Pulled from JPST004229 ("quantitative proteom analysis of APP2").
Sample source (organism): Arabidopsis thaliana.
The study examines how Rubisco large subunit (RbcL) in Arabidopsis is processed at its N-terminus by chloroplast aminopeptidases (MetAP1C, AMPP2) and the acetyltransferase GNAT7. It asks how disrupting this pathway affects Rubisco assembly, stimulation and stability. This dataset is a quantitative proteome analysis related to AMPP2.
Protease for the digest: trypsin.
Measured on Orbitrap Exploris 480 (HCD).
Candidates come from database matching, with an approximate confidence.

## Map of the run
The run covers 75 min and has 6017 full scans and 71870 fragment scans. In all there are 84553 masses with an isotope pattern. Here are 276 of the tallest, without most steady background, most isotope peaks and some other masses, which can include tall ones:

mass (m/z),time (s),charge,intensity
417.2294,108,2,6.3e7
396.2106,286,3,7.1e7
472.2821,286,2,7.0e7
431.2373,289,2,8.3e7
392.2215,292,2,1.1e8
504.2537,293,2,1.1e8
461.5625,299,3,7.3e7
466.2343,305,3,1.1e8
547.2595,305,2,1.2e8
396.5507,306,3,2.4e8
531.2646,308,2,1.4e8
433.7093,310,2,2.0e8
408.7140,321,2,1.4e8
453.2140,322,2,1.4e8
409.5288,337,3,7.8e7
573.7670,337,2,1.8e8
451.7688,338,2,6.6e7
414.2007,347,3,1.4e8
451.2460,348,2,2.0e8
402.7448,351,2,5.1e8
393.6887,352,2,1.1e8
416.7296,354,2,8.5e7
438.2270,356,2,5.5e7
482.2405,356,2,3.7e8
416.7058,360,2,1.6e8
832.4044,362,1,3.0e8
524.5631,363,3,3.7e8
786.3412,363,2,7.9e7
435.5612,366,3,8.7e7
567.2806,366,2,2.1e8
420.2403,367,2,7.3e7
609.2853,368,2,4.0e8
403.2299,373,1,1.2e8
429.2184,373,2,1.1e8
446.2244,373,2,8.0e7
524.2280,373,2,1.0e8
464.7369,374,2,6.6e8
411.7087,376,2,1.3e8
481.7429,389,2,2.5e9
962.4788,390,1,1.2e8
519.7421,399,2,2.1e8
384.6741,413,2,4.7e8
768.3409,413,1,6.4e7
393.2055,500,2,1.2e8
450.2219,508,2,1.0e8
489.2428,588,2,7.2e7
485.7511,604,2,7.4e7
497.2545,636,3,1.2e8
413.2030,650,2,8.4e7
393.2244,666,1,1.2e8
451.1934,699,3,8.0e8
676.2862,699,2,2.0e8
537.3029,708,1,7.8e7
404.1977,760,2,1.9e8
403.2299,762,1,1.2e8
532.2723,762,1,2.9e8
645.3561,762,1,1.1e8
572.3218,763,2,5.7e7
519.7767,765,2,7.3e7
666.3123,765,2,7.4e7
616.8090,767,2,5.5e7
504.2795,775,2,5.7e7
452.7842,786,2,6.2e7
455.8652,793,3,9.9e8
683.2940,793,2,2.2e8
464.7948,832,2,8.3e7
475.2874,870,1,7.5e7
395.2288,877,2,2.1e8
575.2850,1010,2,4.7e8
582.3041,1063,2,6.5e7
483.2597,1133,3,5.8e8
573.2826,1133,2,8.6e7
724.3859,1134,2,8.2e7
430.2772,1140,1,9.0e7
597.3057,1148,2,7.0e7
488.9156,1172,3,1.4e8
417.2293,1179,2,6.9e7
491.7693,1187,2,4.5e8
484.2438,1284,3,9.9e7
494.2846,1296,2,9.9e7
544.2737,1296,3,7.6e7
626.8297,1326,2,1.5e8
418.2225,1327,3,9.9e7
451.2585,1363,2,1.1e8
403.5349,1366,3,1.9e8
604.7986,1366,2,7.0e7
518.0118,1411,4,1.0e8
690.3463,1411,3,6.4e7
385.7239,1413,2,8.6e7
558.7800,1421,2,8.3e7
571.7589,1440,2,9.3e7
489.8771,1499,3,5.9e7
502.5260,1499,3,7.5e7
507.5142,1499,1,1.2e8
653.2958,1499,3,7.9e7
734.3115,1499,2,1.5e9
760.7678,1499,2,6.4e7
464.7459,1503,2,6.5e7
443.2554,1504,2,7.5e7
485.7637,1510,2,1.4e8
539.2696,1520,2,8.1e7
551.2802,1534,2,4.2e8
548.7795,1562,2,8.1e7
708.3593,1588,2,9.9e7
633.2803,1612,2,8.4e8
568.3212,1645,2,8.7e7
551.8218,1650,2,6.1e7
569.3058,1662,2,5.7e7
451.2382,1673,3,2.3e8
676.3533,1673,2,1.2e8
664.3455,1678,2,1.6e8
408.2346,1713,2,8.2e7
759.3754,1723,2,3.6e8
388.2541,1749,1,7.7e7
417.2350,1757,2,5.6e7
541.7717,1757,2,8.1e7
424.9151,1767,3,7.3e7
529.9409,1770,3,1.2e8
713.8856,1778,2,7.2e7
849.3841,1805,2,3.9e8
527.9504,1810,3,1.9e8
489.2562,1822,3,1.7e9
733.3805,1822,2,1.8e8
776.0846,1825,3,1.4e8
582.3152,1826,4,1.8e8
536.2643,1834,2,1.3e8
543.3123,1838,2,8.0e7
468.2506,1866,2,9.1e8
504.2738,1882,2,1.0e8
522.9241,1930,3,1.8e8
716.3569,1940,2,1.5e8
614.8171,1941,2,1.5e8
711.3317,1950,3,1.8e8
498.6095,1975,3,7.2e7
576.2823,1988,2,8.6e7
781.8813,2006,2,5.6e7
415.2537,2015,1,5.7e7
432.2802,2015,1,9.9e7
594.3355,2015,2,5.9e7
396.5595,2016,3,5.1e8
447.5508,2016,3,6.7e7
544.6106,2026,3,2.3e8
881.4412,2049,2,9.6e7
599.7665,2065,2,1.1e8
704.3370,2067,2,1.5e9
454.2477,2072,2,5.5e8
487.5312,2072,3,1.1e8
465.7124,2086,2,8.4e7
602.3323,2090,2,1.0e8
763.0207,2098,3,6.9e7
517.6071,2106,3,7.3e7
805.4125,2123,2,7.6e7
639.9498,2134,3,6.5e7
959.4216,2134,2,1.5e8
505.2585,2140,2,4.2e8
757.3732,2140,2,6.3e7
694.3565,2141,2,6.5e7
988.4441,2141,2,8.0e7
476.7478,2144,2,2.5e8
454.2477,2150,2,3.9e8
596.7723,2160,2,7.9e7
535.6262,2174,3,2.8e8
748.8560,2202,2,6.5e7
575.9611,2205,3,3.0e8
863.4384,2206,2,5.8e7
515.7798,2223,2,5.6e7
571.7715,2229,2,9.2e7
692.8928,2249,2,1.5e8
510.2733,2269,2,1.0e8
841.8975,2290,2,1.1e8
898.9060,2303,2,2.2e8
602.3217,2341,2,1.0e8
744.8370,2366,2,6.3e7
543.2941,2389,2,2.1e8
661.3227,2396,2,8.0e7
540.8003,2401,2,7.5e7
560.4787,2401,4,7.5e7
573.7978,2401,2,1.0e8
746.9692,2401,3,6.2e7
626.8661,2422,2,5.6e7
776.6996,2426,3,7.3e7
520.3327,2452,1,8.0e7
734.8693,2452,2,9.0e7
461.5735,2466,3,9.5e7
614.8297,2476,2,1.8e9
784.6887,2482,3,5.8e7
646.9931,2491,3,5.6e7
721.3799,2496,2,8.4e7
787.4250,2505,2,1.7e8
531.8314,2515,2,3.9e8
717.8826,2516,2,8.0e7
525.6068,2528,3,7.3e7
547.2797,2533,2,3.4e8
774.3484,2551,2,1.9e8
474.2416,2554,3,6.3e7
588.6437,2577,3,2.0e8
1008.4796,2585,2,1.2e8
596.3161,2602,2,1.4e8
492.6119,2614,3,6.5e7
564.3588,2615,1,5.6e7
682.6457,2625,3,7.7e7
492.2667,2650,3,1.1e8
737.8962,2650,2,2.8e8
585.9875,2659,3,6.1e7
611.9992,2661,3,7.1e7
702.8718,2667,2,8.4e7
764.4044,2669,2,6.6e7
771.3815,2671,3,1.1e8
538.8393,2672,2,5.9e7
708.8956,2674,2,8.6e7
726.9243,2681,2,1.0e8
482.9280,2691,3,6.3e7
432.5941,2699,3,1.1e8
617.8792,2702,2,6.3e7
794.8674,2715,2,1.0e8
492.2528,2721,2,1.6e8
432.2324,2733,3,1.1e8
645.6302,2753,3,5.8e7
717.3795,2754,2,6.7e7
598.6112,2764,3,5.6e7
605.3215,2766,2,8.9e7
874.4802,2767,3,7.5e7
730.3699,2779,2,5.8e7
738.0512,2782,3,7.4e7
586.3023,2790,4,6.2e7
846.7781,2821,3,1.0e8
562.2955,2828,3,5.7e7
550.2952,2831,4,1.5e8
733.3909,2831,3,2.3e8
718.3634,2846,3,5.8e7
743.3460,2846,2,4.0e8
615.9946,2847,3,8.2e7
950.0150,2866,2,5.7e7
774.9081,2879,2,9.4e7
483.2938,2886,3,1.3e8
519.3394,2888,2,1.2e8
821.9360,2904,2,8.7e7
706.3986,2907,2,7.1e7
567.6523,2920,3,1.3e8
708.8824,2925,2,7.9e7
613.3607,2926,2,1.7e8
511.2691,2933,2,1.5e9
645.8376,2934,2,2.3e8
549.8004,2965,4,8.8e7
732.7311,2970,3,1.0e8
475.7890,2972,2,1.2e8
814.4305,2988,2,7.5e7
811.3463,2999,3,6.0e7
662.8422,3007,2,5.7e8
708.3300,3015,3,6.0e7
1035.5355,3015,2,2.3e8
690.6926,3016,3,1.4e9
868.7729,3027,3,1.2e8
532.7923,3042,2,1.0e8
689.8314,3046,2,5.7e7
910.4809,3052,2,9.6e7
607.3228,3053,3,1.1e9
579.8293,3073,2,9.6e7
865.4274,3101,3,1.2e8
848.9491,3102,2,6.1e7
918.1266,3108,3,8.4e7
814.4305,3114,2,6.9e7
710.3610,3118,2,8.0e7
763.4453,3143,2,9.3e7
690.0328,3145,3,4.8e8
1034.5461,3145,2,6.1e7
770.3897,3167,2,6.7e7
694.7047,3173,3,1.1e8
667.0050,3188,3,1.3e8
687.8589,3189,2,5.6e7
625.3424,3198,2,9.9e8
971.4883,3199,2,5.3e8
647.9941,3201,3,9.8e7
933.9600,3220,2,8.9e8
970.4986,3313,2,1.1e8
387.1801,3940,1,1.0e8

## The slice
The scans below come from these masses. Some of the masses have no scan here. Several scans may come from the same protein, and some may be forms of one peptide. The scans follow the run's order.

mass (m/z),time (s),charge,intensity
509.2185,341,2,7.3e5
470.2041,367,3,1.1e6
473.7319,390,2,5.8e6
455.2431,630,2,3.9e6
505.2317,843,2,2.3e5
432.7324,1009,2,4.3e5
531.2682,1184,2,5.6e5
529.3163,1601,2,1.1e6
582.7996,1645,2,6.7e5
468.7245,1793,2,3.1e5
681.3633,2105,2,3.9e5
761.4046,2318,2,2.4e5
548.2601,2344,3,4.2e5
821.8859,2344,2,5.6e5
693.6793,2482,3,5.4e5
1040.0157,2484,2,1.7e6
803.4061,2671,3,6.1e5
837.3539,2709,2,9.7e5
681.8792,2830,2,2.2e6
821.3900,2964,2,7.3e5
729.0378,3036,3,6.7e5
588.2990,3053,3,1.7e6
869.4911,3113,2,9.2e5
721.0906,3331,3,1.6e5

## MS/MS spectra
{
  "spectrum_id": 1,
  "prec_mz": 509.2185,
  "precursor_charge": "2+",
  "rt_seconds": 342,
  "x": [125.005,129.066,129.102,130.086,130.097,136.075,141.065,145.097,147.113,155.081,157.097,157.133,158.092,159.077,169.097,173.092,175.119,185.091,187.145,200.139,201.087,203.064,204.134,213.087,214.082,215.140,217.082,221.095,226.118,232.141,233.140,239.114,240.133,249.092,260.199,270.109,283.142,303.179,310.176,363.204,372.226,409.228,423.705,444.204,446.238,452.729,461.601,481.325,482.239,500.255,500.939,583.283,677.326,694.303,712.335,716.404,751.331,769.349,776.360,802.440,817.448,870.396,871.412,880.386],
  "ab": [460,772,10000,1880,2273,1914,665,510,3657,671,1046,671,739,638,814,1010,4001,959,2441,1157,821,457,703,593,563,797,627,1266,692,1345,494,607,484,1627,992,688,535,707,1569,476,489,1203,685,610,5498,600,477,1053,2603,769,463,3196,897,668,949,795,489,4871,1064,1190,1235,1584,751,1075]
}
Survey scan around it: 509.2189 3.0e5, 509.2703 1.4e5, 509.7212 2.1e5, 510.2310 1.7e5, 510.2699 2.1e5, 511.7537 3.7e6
Peak assignments: 175.119: y(1) +R, 482.239: y(4) +GSY, 583.283: y(5) +T, 712.335: y(6) +E, 769.349: y(7) +G, 870.396: y(8) +T, 249.092: b(2) +M[Oxidation]T, 158.092: y(1)-17, 283.142: y(5)-18(2+), 694.303: y(6)-18, 751.331: y(7)-18, 185.091: b(2)-64, 221.095: a(2), 136.075: Y immonium
Proposed sequence: M[Oxidation]TGETGSYR, 0.99
From: Serine/threonine-protein kinase VIK (VIK, Q9XI87)

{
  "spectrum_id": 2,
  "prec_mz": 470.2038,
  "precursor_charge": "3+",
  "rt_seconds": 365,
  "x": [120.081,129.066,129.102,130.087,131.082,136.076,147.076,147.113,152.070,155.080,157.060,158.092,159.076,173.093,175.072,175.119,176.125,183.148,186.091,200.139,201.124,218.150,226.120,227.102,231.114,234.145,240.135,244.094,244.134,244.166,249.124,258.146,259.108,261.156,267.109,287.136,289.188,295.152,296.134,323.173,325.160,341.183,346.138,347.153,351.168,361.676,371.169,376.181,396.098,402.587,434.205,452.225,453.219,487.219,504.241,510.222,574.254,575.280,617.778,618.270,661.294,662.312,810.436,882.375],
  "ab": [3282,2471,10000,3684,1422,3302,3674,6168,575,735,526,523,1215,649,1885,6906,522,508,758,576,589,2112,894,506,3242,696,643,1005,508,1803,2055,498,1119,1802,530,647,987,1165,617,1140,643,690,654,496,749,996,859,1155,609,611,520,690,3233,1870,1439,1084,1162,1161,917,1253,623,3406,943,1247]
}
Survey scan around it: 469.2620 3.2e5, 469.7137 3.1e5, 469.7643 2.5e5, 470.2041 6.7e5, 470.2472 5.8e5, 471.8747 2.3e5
Peak assignments: 147.113: y(1) +K, 218.150: y(2) +A, 289.188: y(3) +A, 882.375: y(8), 510.222: y(9)(2+) +H, 574.254: y(11)(2+) +AG, 617.778: y(12)(2+) +S, 661.294: y(13)(2+) +S, 175.072: b(2) +SS, 129.102: y(1)-18, 130.087: y(1)-17, 200.139: y(2)-18, 201.124: y(2)-17, 157.060: b(2)-18, 244.094: b(3)-18, 147.076: a(2), 136.076: Y immonium
Proposed sequence: SSSAGHDDAYEAAK, 0.99
From: Cytochrome c oxidase subunit 6a, mitochondrial (COX6A, Q9T070)

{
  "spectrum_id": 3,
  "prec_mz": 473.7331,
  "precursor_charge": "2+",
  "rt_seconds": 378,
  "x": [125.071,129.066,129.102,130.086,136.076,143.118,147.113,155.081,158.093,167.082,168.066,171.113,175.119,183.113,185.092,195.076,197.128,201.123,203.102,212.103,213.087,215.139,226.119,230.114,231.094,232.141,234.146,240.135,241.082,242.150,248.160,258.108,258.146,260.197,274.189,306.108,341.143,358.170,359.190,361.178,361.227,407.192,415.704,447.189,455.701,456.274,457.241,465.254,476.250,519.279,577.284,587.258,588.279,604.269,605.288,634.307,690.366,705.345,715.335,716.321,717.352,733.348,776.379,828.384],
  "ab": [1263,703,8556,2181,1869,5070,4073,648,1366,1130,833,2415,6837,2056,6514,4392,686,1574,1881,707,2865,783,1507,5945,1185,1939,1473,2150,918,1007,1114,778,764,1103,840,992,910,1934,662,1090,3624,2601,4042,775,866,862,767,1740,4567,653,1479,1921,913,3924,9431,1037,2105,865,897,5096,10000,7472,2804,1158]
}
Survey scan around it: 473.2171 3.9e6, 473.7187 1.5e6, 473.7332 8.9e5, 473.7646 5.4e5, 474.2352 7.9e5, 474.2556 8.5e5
Peak assignments: 175.119: y(1) +R, 232.141: y(2) +G, 604.269: y(5) +QDE, 717.352: y(6) +I, 230.114: b(2) +TQ, 158.093: y(1)-17, 828.384: y(7)-17, 212.103: b(2)-18, 213.087: b(2)-17
Proposed sequence: TQIQDEGR, 0.99
From: Transmembrane protein (At2g04360, A0A178VPF6)

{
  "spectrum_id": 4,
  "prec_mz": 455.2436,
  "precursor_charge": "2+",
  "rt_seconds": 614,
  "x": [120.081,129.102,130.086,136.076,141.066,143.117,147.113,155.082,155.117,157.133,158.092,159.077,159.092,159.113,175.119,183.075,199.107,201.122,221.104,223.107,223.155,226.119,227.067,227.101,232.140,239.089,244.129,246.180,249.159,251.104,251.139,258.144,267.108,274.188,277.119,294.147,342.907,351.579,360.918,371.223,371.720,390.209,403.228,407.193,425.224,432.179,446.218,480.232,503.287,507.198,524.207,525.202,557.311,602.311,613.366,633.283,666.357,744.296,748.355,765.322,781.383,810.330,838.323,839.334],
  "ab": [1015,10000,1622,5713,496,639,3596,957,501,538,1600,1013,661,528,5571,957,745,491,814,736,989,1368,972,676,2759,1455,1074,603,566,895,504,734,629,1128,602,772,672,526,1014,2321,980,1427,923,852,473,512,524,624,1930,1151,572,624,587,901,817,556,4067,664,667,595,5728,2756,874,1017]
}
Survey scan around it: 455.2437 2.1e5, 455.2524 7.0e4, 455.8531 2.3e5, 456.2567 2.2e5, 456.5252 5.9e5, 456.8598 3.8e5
Peak assignments: 175.119: y(1) +R, 390.209: y(3) +SQ, 666.357: y(5) +YL, 781.383: y(6) +D, 244.129: b(2) +KD, 407.193: b(3) +Y, 158.092: y(1)-17, 226.119: b(2)-18, 227.101: b(2)-17, 136.076: Y immonium
Proposed sequence: KDYLSQR, 0.99
From: Small ribosomal subunit protein uS15c (rps15, P56805)

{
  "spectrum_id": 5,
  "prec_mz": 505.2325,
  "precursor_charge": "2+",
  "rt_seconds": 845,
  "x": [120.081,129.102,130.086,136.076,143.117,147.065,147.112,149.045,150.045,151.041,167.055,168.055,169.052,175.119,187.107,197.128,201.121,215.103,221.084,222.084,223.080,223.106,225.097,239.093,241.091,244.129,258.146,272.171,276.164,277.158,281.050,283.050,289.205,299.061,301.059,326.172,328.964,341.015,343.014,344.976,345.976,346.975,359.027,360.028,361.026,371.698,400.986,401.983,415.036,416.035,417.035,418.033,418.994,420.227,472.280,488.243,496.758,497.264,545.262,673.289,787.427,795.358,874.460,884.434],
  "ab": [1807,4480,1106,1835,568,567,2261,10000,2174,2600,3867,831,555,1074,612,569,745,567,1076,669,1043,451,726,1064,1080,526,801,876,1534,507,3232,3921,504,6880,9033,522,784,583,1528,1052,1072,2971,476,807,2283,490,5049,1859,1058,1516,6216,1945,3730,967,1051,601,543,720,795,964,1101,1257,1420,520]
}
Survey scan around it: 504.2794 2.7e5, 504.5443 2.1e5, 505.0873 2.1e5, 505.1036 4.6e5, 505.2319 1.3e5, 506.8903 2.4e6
Peak assignments: 175.119: y(1) +R, 276.164: y(2) +T, 488.243: y(4) +PD, 545.262: y(5) +G, 795.358: y(7) +SY, 215.103: b(2) +VD, 187.107: a(2), 136.076: Y immonium
Proposed sequence: VDSYGPDTR, 0.75
From: Protein LURP-one-related 12 (At3g15810, Q9LVZ8), if the peptide is right

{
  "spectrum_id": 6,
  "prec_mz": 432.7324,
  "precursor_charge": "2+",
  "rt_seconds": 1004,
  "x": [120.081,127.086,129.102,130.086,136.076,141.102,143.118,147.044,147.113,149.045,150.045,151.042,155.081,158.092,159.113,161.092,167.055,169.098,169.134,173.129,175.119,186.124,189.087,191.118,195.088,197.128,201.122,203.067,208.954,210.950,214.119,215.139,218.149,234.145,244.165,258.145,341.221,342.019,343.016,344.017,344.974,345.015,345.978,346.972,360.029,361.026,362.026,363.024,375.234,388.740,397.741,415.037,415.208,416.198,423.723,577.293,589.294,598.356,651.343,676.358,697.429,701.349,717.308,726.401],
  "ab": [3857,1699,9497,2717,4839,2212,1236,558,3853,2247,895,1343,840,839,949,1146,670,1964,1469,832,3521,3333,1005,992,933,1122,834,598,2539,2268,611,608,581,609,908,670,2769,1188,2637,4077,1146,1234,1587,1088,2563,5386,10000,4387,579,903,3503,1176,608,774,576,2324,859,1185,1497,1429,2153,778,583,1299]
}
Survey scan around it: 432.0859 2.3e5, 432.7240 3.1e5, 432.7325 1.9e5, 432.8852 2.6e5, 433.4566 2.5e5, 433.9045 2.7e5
Peak assignments: none made
Proposed sequence: unassigned

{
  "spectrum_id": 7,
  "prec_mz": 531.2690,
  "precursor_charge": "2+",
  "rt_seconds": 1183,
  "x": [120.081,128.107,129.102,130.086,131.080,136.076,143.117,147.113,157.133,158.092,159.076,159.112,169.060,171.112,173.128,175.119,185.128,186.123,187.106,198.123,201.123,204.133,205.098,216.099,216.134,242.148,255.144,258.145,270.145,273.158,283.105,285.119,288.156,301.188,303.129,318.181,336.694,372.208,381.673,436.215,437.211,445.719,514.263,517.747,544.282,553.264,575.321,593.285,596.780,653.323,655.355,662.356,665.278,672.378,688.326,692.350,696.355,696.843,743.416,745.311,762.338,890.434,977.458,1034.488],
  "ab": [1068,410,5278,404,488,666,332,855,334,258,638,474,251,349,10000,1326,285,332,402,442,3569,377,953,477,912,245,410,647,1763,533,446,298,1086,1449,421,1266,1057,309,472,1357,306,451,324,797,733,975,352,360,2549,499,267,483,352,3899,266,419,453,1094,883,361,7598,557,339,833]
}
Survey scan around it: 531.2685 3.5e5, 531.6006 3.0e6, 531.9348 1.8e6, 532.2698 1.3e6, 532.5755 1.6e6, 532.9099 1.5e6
Peak assignments: 147.113: y(1) +K, 204.133: y(2) +G, 301.188: y(3) +P, 662.356: y(6) +TM[Oxidation]I, 129.102: y(1)-18, 130.086: y(1)-17, 186.123: y(2)-18, 187.106: y(2)-17, 544.282: y(5)-17, 743.416: y(7)-18, 372.208: y(7)-18(2+), 169.060: b(2)-18, 283.105: b(3)-18, 159.076: a(2)
Proposed sequence: EGNVTM[Oxidation]IPGK, 0.90
From: Uncharacterized protein AT4g32930 (At4g32930, O82636)
Likely also present: SLSLSAGSKPNDSSSR (3+, m/z 531.60): 175.119: y(1), 201.123: b(2), 288.156: b(3), 436.215: y(4), 762.338: y(7), 890.434: y(8), 977.458: y(9), 1034.488: y(10)

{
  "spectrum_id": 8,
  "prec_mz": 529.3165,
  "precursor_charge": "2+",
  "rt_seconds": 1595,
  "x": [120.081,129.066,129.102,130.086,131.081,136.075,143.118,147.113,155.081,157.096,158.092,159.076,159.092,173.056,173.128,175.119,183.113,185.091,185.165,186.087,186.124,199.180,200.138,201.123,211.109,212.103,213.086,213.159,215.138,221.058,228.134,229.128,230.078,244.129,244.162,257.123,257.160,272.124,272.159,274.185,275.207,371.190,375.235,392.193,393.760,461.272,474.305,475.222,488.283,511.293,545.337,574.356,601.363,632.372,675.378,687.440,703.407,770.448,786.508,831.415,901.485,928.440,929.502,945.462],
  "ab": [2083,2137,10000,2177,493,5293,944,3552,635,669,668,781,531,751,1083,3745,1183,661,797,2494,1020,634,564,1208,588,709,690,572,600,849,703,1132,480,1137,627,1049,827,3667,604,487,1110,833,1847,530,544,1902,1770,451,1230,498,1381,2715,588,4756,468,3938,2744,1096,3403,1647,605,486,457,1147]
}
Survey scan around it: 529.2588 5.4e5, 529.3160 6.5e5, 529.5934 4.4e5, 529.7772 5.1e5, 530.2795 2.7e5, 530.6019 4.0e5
Peak assignments: 147.113: y(1) +K, 275.207: y(2) +K, 461.272: y(4) +GE, 574.356: y(5) +I, 687.440: y(6) +L, 786.508: y(7) +V, 393.760: y(7)(2+), 173.056: b(2) +DG, 272.124: b(3) +V, 371.190: b(4) +V, 129.102: y(1)-18, 130.086: y(1)-17, 244.129: a(3)
Proposed sequence: DGVVLIGEKK, 0.99
From: Proteasome subunit alpha type-4-A (PAC1, O81148)
Likely also present: AGGAYTM[Oxidation]NTASAVTVR (3+, m/z 529.26): 129.066: b(2), 175.119: y(1), 186.087: b(3), 257.123: b(4), 274.185: y(2), 375.235: y(3), 474.305: y(4), 545.337: y(5), 632.372: y(6), 703.407: y(7)

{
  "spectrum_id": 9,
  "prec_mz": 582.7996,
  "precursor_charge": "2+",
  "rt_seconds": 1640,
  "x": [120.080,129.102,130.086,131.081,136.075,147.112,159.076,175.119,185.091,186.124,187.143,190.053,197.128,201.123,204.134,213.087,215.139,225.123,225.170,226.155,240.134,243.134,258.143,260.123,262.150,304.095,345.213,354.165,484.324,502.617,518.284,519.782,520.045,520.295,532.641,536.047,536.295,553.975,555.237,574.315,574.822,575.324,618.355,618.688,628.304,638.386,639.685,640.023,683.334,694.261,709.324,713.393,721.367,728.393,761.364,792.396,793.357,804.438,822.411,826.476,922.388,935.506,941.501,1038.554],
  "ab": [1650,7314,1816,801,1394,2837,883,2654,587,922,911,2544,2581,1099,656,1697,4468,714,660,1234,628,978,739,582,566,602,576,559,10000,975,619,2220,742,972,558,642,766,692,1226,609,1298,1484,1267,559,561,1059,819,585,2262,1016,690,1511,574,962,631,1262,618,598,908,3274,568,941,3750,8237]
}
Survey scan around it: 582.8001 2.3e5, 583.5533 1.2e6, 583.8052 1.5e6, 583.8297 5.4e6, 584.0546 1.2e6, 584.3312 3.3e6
Peak assignments: 147.112: y(1) +K, 204.134: y(2) +G, 574.315: y(5) +LQE, 792.396: y(7) +AM[Oxidation], 159.076: b(2) +SA, 260.123: b(3) +T, 129.102: y(1)-18, 130.086: y(1)-17, 186.124: y(2)-18, 728.393: y(7)-64, 131.081: a(2)
Proposed sequence: SATLAM[Oxidation]LQEGK, 0.90
From: Probable apyrase 5 (APY5, Q6NQA8)

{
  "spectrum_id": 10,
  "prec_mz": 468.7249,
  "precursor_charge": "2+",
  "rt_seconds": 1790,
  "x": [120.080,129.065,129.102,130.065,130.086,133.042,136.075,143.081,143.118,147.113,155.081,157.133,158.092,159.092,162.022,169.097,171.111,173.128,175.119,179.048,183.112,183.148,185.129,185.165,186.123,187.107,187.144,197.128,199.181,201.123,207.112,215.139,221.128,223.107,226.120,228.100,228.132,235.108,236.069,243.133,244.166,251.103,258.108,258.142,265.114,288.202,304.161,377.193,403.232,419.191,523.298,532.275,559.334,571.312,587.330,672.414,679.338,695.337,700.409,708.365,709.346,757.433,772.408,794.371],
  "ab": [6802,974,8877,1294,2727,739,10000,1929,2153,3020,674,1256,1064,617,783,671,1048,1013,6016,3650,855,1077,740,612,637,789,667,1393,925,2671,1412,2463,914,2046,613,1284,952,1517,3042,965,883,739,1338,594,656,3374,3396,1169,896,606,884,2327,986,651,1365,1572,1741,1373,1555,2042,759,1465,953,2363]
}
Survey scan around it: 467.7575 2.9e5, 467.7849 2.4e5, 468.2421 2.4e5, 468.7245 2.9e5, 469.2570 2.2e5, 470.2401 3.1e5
Peak assignments: 175.119: y(1) +R, 304.161: y(2) +E, 419.191: y(3) +D, 532.275: y(4) +L, 679.338: y(5) +F, 794.371: y(6) +D, 143.081: b(2) +AA, 258.108: b(3) +D, 158.092: y(1)-17, 120.080: F immonium
Proposed sequence: AADFLDER, 0.99
From: K(+) efflux antiporter 3, chloroplastic (KEA3, Q9M0Z3)

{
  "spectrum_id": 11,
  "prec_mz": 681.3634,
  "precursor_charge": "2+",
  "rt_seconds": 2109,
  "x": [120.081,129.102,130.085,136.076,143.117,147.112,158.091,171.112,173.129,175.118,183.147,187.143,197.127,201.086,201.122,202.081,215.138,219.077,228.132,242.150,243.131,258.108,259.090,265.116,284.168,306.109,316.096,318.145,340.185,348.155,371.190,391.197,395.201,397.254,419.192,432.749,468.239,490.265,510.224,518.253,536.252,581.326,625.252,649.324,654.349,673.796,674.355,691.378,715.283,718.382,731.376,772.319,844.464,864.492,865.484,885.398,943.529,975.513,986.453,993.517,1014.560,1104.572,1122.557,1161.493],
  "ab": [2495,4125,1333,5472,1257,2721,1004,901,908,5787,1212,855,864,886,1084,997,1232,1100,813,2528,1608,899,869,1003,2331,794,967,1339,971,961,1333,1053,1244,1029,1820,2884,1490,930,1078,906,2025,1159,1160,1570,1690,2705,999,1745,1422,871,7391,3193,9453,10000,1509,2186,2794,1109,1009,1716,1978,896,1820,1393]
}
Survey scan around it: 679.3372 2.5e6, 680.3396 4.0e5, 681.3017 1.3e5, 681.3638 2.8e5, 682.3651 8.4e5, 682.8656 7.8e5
Peak assignments: 175.118: y(1) +R, 674.355: y(7), 731.376: y(8) +G, 844.464: y(9) +I, 943.529: y(10) +V, 1014.560: y(11) +A, 201.122: b(2) +LS, 348.155: b(3) +M[Oxidation], 419.192: b(4) +A, 158.091: y(1)-17, 173.129: a(2), 391.197: a(4), 306.109: SM[Oxidation]A internal, 318.145: M[Oxidation]AV internal
Proposed sequence: LSM[Oxidation]AVIGTINGGGR, 0.99
From: Probable phosphoribosylformylglycinamidine synthase, chloroplastic/mitochondrial (At1g74260, Q9M8D3)
Likely also present: SSNSTLFDDYGR (2+, m/z 681.30): 395.201: y(3), 625.252: y(5), 772.319: y(6), 986.453: y(8)

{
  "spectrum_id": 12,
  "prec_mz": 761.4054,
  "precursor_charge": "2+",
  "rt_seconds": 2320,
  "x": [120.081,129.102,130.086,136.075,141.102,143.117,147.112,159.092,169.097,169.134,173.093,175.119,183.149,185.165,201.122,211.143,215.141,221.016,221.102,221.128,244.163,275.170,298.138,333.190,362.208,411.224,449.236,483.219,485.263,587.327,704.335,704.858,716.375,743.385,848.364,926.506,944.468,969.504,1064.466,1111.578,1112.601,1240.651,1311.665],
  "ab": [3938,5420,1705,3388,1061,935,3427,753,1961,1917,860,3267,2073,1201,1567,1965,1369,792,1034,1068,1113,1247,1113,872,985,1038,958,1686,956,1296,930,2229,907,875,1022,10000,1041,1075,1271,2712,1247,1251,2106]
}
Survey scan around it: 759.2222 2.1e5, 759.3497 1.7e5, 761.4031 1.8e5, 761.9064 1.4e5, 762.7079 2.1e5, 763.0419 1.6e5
Peak assignments: 175.119: y(1) +R, 587.327: y(6), 716.375: y(7) +E, 926.506: y(9) +PL, 1111.578: y(11) +GQ, 1240.651: y(12) +E, 1311.665: y(13) +A, 704.858: y(14)(2+) +P, 211.143: b(2) +LP, 411.224: b(4) +AE, 183.149: a(2), 298.138: PAE internal, 483.219: PAEGQ internal
Proposed sequence: LPAEGQPLEGLQGGR, 0.99
From: Prolyl endopeptidase (C24_LOCUS4033, A0A5S9WNP3)

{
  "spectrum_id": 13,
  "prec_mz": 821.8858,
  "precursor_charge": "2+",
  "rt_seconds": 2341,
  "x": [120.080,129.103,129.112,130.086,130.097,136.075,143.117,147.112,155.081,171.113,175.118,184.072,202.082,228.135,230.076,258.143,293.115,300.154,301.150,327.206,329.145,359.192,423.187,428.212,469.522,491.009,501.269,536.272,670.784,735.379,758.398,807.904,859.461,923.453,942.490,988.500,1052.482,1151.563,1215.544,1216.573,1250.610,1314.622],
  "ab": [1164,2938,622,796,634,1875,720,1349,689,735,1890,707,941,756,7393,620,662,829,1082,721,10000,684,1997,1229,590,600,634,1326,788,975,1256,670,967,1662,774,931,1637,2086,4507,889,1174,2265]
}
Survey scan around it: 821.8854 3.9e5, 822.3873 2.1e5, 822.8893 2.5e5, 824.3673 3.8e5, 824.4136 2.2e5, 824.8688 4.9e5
Peak assignments: 147.112: y(1) +K, 423.187: y(3) +M[Oxidation]E, 536.272: y(4) +L, 735.379: y(6) +QA, 923.453: y(8) +TS, 1052.482: y(9) +E, 1215.544: y(10) +Y, 1314.622: y(11) +V, 230.076: b(2) +ND, 329.145: b(3) +V, 428.212: b(4) +V, 129.103: y(1)-18, 130.086: y(1)-17, 258.143: y(2)-18, 359.192: y(3)-64, 758.398: y(7)-64, 202.082: a(2), 301.150: a(3), 136.075: Y immonium
Proposed sequence: NDVVYETSQALM[Oxidation]EK, 0.99
From: Adenine nucleotide alpha hydrolases-like superfamily protein (RD2, Q94II5)

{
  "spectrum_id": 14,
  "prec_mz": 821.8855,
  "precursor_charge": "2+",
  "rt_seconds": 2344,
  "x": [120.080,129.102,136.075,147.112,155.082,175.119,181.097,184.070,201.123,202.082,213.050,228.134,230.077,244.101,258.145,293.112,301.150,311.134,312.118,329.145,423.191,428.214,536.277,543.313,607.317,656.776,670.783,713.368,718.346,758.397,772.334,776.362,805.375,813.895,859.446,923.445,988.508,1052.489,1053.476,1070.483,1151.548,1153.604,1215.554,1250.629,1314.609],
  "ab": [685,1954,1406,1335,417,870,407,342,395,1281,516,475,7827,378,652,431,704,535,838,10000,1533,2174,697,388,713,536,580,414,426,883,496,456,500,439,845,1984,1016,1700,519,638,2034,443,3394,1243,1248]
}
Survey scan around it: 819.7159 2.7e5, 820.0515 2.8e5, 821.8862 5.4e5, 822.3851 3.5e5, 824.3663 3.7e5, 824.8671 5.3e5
Same precursor as scan 13 and at about the same time. Shared peaks include that scan's b(3), b(4), y(1), y(3), y(4), y(8), y(9) and y(10).
Peak assignments: 147.112: y(1) +K, 423.191: y(3) +M[Oxidation]E, 536.277: y(4) +L, 607.317: y(5) +A, 923.445: y(8) +TSQ, 1052.489: y(9) +E, 1215.554: y(10) +Y, 230.077: b(2) +ND, 329.145: b(3) +V, 428.214: b(4) +V, 129.102: y(1)-18, 258.145: y(2)-18, 543.313: y(5)-64, 718.346: y(6)-17, 805.375: y(7)-17, 859.446: y(8)-64, 1250.629: y(11)-64, 213.050: b(2)-17, 311.134: b(3)-18, 312.118: b(3)-17, 202.082: a(2), 301.150: a(3), 293.112: YE internal, 136.075: Y immonium
Proposed sequence: NDVVYETSQALM[Oxidation]EK, 0.99
From: Adenine nucleotide alpha hydrolases-like superfamily protein (RD2, Q94II5)

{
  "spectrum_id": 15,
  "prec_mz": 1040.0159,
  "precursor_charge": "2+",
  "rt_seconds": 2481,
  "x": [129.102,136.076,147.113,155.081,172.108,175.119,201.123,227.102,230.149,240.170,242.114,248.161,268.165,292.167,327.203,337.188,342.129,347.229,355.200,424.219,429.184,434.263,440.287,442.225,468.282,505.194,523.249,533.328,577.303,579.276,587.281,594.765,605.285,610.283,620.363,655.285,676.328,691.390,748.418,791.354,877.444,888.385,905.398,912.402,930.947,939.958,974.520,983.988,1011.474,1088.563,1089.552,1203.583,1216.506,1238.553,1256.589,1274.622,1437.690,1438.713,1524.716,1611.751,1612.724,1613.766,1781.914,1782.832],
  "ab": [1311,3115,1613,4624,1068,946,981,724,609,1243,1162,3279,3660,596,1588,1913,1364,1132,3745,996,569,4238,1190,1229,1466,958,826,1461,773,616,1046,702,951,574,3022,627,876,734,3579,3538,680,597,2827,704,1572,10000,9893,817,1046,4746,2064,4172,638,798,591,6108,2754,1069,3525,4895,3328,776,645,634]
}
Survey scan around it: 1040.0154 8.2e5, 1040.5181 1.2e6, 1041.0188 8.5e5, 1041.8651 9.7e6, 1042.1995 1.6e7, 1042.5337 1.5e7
Peak assignments: 147.113: y(1) +K, 248.161: y(2) +T, 347.229: y(3) +V, 434.263: y(4) +S, 533.328: y(5) +V, 620.363: y(6) +S, 691.390: y(7) +A, 748.418: y(8) +G, 974.520: y(10) +PE, 1088.563: y(11) +N, 1203.583: y(12) +D, 1274.622: y(13) +A, 1437.690: y(14) +Y, 1524.716: y(15) +S, 1611.751: y(16) +S, 939.958: y(19)(2+) +PGL, 201.123: b(2) +LS, 355.200: b(4) +PG, 468.282: b(5) +L, 129.102: y(1)-18, 230.149: y(2)-18, 930.947: y(19)-18(2+), 337.188: b(4)-18, 327.203: a(4), 440.287: a(5), 155.081: PG internal, 227.102: PE internal, 242.114: SPG internal, 268.165: PGL internal, 136.076: Y immonium
Proposed sequence: LSPGLSSYADNPEGASVSVTK, 0.99
From: Probable apyrase 5 (APY5, Q6NQA8)

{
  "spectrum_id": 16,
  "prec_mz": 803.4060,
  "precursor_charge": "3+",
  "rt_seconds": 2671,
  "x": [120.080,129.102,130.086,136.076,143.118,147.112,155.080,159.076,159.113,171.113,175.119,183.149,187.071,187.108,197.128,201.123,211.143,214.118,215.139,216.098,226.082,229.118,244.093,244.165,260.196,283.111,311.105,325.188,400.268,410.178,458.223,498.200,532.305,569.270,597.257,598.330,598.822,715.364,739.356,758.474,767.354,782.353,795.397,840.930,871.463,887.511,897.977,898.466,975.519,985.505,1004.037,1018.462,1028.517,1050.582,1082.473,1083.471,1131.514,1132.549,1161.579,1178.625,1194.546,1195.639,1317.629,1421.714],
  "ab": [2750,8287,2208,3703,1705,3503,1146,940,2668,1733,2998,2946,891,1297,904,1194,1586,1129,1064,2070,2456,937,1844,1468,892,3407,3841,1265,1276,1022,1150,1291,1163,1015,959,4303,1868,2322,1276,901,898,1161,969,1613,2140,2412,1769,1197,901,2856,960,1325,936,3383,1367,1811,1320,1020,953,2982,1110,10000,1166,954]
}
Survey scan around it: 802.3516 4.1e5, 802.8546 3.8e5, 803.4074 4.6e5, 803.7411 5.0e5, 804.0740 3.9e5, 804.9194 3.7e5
Peak assignments: 147.112: y(1) +K, 244.165: y(2) +P, 400.268: y(3) +R, 715.364: y(6) +EAD, 871.463: y(8) +GV, 985.505: y(9) +N, 1195.639: y(11) +PL, 598.330: y(11)(2+), 840.930: y(16)(2+), 975.519: y(19)(2+) +GVL, 1004.037: y(20)(2+) +G, 244.093: b(2) +EN, 129.102: y(1)-18, 130.086: y(1)-17, 1178.625: y(11)-17, 226.082: b(2)-18, 498.200: b(6)-18, 597.257: b(7)-18, 1082.473: b(12)-18, 1083.471: b(12)-17, 216.098: a(2), 214.118: GGV internal, 325.188: PLN internal
Proposed sequence: ENGTGGVLGEEGLPLNGVEADRPK, 0.90
From: Monogalactosyldiacylglycerol synthase 1, chloroplastic (MGD1, O81770)

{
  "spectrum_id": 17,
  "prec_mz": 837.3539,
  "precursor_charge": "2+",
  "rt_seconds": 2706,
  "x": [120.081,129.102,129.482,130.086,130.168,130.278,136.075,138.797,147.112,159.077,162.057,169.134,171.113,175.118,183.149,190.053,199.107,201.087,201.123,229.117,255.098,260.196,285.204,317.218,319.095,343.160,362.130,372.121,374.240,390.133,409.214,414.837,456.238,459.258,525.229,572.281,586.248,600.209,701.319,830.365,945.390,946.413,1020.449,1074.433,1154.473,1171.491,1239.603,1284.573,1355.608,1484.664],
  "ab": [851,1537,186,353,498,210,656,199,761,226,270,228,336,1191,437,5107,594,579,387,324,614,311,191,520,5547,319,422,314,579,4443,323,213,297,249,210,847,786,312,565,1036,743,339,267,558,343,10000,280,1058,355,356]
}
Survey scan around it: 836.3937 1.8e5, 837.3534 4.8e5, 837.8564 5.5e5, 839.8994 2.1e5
Peak assignments: 175.118: y(1) +R, 409.214: y(3) +SF, 572.281: y(4) +Y, 701.319: y(5) +E, 830.365: y(6) +E, 945.390: y(7) +D, 1074.433: y(8) +E, 1171.491: y(9) +P, 586.248: y(9)(2+), 1284.573: y(10) +L, 1355.608: y(11) +A, 1484.664: y(12) +E, 190.053: b(1) +[Acetyl]-M[Oxidation], 319.095: b(2) +E, 390.133: b(3) +A, 1154.473: y(9)-17, 255.098: b(2)-64, 372.121: b(3)-18, 162.057: a(1), 201.087: EA internal, 600.209: PEDEE internal, 120.081: F immonium, 136.075: Y immonium
Proposed sequence: [Acetyl]-M[Oxidation]EALPEDEEYSFR, 0.99
From: Adenine nucleotide alpha hydrolases-like superfamily protein (RD2, Q94II5)

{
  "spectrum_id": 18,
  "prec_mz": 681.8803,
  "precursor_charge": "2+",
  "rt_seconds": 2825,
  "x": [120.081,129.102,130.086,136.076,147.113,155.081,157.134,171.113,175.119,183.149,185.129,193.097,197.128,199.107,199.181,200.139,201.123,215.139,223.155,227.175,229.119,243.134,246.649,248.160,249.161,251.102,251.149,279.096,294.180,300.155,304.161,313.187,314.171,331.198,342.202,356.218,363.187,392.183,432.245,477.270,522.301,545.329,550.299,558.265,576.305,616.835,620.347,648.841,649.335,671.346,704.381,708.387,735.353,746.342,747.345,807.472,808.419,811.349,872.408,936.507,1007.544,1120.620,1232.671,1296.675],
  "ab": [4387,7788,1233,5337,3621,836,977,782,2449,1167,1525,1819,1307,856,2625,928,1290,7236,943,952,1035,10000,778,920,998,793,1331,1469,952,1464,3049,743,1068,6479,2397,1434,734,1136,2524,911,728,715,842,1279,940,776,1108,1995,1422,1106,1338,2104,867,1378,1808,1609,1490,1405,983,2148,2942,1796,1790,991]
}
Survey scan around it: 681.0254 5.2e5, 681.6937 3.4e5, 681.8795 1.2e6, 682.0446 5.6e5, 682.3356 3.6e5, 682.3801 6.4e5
Peak assignments: 147.113: y(1) +K, 331.198: y(3) +PS, 432.245: y(4) +T, 545.329: y(5) +L, 708.387: y(6) +Y, 936.507: y(8) +EV, 1007.544: y(9) +A, 1120.620: y(10) +L, 243.134: b(2) +LE, 356.218: b(3) +L, 129.102: y(1)-18, 130.086: y(1)-17, 313.187: y(3)-18, 314.171: y(3)-17, 215.139: a(2), 157.134: LA-28 internal, 171.113: TP-28 internal, 185.129: LA internal, 199.107: TP internal, 201.123: EV-28 internal, 229.119: EV internal, 300.155: AEV internal, 392.183: EVY internal, 477.270: VYLT internal, 136.076: Y immonium
Proposed sequence: LELAEVYLTPSK, 0.99
From: Proteasome subunit alpha type-4-A (PAC1, O81148)

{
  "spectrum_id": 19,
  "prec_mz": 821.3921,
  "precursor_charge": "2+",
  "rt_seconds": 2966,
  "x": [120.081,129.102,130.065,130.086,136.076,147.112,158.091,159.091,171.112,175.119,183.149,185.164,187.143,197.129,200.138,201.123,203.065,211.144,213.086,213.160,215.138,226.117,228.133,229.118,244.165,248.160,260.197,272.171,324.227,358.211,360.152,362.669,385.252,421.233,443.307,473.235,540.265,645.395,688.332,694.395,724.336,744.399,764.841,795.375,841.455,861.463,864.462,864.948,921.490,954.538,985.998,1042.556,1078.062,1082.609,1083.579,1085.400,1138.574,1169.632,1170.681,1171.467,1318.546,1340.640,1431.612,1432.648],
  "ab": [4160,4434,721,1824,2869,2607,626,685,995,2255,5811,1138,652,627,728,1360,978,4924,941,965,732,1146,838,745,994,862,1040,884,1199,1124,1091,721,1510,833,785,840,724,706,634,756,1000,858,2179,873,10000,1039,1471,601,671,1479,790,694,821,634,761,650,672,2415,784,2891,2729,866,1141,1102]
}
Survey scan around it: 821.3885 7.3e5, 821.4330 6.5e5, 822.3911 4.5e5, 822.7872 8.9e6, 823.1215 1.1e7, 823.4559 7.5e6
Peak assignments: 147.112: y(1) +K, 248.160: y(2) +T, 540.265: y(4) +EY, 1340.640: y(12), 203.065: b(2) +SD, 129.102: y(1)-18, 130.086: y(1)-17, 921.490: y(8)-17, 136.076: Y immonium
Proposed sequence: SDVSDEAATILEYTK, 0.75; else DEVDDNFIYRDLK, 0.05
Different peptides fit this precursor.
From: Sugar transporter ERD6-like 14 (At4g04750, Q8GXK5), if the peptide is right
Likely also present: TSGNLSQIPPFDIPR (2+, m/z 821.43): 175.119: y(1), 272.171: y(2), 360.152: b(4), 385.252: y(3), 473.235: b(5), 744.399: y(6), 841.455: y(7), 954.538: y(8), 1169.632: y(10)

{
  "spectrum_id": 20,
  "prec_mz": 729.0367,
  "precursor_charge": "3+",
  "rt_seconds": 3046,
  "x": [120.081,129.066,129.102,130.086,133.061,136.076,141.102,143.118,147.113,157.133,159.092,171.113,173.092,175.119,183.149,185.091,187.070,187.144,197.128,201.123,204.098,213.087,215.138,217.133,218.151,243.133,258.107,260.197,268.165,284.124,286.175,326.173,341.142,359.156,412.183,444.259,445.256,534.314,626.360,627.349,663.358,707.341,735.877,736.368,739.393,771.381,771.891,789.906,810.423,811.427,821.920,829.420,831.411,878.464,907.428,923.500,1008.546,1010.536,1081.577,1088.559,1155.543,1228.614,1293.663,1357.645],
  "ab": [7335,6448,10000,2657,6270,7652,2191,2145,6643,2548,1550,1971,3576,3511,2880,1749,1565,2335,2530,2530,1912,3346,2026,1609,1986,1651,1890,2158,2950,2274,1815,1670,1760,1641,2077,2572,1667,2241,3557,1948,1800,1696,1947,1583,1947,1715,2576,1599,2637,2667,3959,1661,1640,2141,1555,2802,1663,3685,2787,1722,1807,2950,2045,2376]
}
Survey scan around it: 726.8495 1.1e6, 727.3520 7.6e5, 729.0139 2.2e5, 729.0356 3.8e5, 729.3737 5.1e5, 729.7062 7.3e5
Peak assignments: 147.113: y(1) +K, 260.197: y(2) +L, 534.314: y(4) +HH, 663.358: y(5) +E, 810.423: y(6) +F, 923.500: y(7) +L, 1010.536: y(8) +S, 1081.577: y(9) +A, 1228.614: y(10) +M[Oxidation], 1357.645: y(11) +E, 735.877: y(12)(2+) +L, 771.381: y(13)(2+) +A, 821.920: y(14)(2+) +T, 878.464: y(15)(2+) +L, 129.066: b(2) +GA, 258.107: b(3) +E, 359.156: b(4) +T, 129.102: y(1)-18, 130.086: y(1)-17, 1293.663: y(11)-64, 739.393: y(13)-64(2+), 341.142: b(4)-18, 412.183: b(5)-18, 268.165: TAL-18 internal, 286.175: TAL internal, 120.081: F immonium, 811.427: y(6) iso1
Proposed sequence: GAETALTALEM[Oxidation]ASLFEHHLK, 0.99
From: 6,7-dimethyl-8-ribityllumazine synthase, chloroplastic (At2g44050, O80575)

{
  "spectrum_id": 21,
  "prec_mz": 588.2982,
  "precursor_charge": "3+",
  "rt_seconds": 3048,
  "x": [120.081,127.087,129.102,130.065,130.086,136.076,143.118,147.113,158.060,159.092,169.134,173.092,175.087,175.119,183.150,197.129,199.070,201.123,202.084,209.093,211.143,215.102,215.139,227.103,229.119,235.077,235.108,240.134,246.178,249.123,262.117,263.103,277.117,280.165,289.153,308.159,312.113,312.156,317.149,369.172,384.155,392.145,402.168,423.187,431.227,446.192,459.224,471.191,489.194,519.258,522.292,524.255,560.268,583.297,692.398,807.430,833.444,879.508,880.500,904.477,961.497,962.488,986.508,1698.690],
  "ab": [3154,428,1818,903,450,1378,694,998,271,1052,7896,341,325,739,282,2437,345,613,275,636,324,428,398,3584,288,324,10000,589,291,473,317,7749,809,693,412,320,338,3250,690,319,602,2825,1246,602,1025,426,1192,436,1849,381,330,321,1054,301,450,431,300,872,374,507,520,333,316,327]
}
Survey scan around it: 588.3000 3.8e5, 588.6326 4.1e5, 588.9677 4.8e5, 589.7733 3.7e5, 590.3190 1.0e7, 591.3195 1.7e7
Peak assignments: 147.113: y(1) +K, 246.178: y(2) +V, 522.292: y(4) +FE, 692.398: y(6) +GL, 807.430: y(7) +D, 904.477: y(8) +P, 961.497: y(9) +G, 519.258: b(4), 129.102: y(1)-18, 130.086: y(1)-17, 120.081: F immonium, 159.092: W immonium
Proposed sequence: NKEFPWGPDGLFEVK, 0.90
From: Cytochrome c oxidase subunit 6a, mitochondrial (COX6A, Q9T070)

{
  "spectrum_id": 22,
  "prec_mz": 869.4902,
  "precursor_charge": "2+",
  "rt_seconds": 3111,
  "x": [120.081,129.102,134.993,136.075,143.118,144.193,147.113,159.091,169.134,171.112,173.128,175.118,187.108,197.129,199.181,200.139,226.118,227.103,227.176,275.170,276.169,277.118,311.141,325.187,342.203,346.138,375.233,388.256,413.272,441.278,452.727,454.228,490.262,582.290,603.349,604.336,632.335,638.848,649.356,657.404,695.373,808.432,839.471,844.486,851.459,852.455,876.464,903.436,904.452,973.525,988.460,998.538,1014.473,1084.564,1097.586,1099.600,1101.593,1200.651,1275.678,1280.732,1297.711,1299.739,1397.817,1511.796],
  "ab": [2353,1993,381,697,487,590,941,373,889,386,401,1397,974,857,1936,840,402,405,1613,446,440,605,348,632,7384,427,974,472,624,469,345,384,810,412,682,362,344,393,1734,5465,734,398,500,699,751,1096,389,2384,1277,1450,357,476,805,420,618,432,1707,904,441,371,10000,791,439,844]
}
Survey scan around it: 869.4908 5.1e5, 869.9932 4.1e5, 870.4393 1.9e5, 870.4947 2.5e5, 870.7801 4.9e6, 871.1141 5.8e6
Peak assignments: 175.118: y(1) +R, 276.169: y(2) +T, 375.233: y(3) +V, 490.262: y(4) +D, 603.349: y(5) +L, 844.486: y(7) +QI, 973.525: y(8) +E, 1101.593: y(9) +Q, 1200.651: y(10) +V, 1297.711: y(11) +P, 649.356: y(11)(2+), 1511.796: y(13) +DV, 227.176: b(2) +LL, 342.203: b(3) +D, 441.278: b(4) +V, 1084.564: y(9)-17, 199.181: a(2), 169.134: VP-28 internal, 197.129: VP internal, 325.187: PVQ internal, 454.228: PVQE internal, 582.290: PVQEQ internal, 695.373: PVQEQI internal
Proposed sequence: LLDVPVQEQILDVTR, 0.99
From: Probable apyrase 5 (APY5, Q6NQA8)
Likely also present: SKPETGEVIGVFESLQPSDTDLGAK (3+, m/z 868.77): 147.113: y(1), 275.170: y(3), 388.256: y(4), 903.436: y(9), 1097.586: b(11)

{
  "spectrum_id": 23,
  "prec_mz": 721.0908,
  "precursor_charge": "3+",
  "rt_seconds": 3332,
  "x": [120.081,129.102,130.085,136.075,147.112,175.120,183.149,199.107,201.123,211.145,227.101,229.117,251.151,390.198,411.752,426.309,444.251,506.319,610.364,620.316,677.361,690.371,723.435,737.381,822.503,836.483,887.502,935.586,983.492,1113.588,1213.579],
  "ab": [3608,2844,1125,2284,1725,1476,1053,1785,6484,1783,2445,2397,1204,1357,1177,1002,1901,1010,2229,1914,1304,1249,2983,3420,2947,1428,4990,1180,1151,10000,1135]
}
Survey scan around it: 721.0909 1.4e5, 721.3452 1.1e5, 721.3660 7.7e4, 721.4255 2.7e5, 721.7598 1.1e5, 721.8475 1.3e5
Peak assignments: 175.120: y(1) +R, 677.361: y(6), 887.502: y(8) +PL, 444.251: y(8)(2+), 1113.588: y(10) +PE, 610.364: b(6), 723.435: b(7) +L, 822.503: b(8) +V, 411.752: b(8)(2+), 935.586: b(9) +L, 183.149: PI-28 internal, 199.107: PE-28 internal, 211.145: PI internal, 227.101: PE internal
Proposed sequence: GDKVPILVLIPEPLTQSVSR, 0.90
From: Butanoate--CoA ligase AAE1 (AAE1, F4HUK6)

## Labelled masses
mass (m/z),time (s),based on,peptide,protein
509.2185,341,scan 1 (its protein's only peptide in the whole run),M[Oxidation]TGETGSYR,VIK (rests on one peptide)
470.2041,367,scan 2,SSSAGHDDAYEAAK,COX6A
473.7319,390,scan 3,TQIQDEGR,Transmembrane protein (A0A178VPF6)
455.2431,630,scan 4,KDYLSQR,rps15
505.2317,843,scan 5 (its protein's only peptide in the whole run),VDSYGPDTR (uncertain),"At3g15810, if the peptide is right (rests on one peptide)"
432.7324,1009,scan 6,unknown,-
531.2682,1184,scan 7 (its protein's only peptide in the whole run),EGNVTM[Oxidation]IPGK,Uncharacterized protein AT4g32930 (O82636) (rests on one peptide)
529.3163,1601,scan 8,DGVVLIGEKK,PAC1
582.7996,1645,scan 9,SATLAM[Oxidation]LQEGK,APY5
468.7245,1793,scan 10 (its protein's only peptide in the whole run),AADFLDER,KEA3 (rests on one peptide)
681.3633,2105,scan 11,LSM[Oxidation]AVIGTINGGGR,At1g74260
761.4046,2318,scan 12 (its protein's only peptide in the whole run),LPAEGQPLEGLQGGR,Prolyl endopeptidase (A0A5S9WNP3) (rests on one peptide)
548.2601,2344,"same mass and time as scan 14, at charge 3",NDVVYETSQALM[Oxidation]EK,RD2
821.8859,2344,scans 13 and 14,NDVVYETSQALM[Oxidation]EK,RD2
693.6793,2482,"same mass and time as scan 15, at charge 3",LSPGLSSYADNPEGASVSVTK,APY5
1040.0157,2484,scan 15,LSPGLSSYADNPEGASVSVTK,APY5
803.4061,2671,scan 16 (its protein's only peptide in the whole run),ENGTGGVLGEEGLPLNGVEADRPK,MGD1 (rests on one peptide)
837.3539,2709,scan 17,[Acetyl]-M[Oxidation]EALPEDEEYSFR,RD2
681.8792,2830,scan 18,LELAEVYLTPSK,PAC1
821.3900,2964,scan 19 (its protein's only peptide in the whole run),SDVSDEAATILEYTK (uncertain),"At4g04750, if the peptide is right (rests on one peptide)"
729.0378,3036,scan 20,GAETALTALEM[Oxidation]ASLFEHHLK,At2g44050
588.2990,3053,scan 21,NKEFPWGPDGLFEVK,COX6A
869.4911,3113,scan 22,LLDVPVQEQILDVTR,APY5
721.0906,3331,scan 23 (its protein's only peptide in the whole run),GDKVPILVLIPEPLTQSVSR,AAE1 (rests on one peptide)

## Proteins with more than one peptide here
- Scans 2 and 21: 2 peptides of Cytochrome c oxidase subunit 6a, mitochondrial (COX6A, Q9T070). These scans cover residues 30-43 and 83-97 of its 102 residues.
- Scans 8 and 18: 2 peptides of Proteasome subunit alpha type-4-A (PAC1, O81148). These scans cover residues 41-50 and 210-221 of its 250 residues.
- Scans 9, 15 and 22: 3 peptides of Probable apyrase 5 (APY5, Q6NQA8). These scans cover residues 110-130, 159-173 and 336-346 of its 488 residues.
- Scans 13, 14 and 17: 2 peptides of Adenine nucleotide alpha hydrolases-like superfamily protein (RD2, Q94II5). These scans cover residues 1-13 and 87-100 of its 193 residues.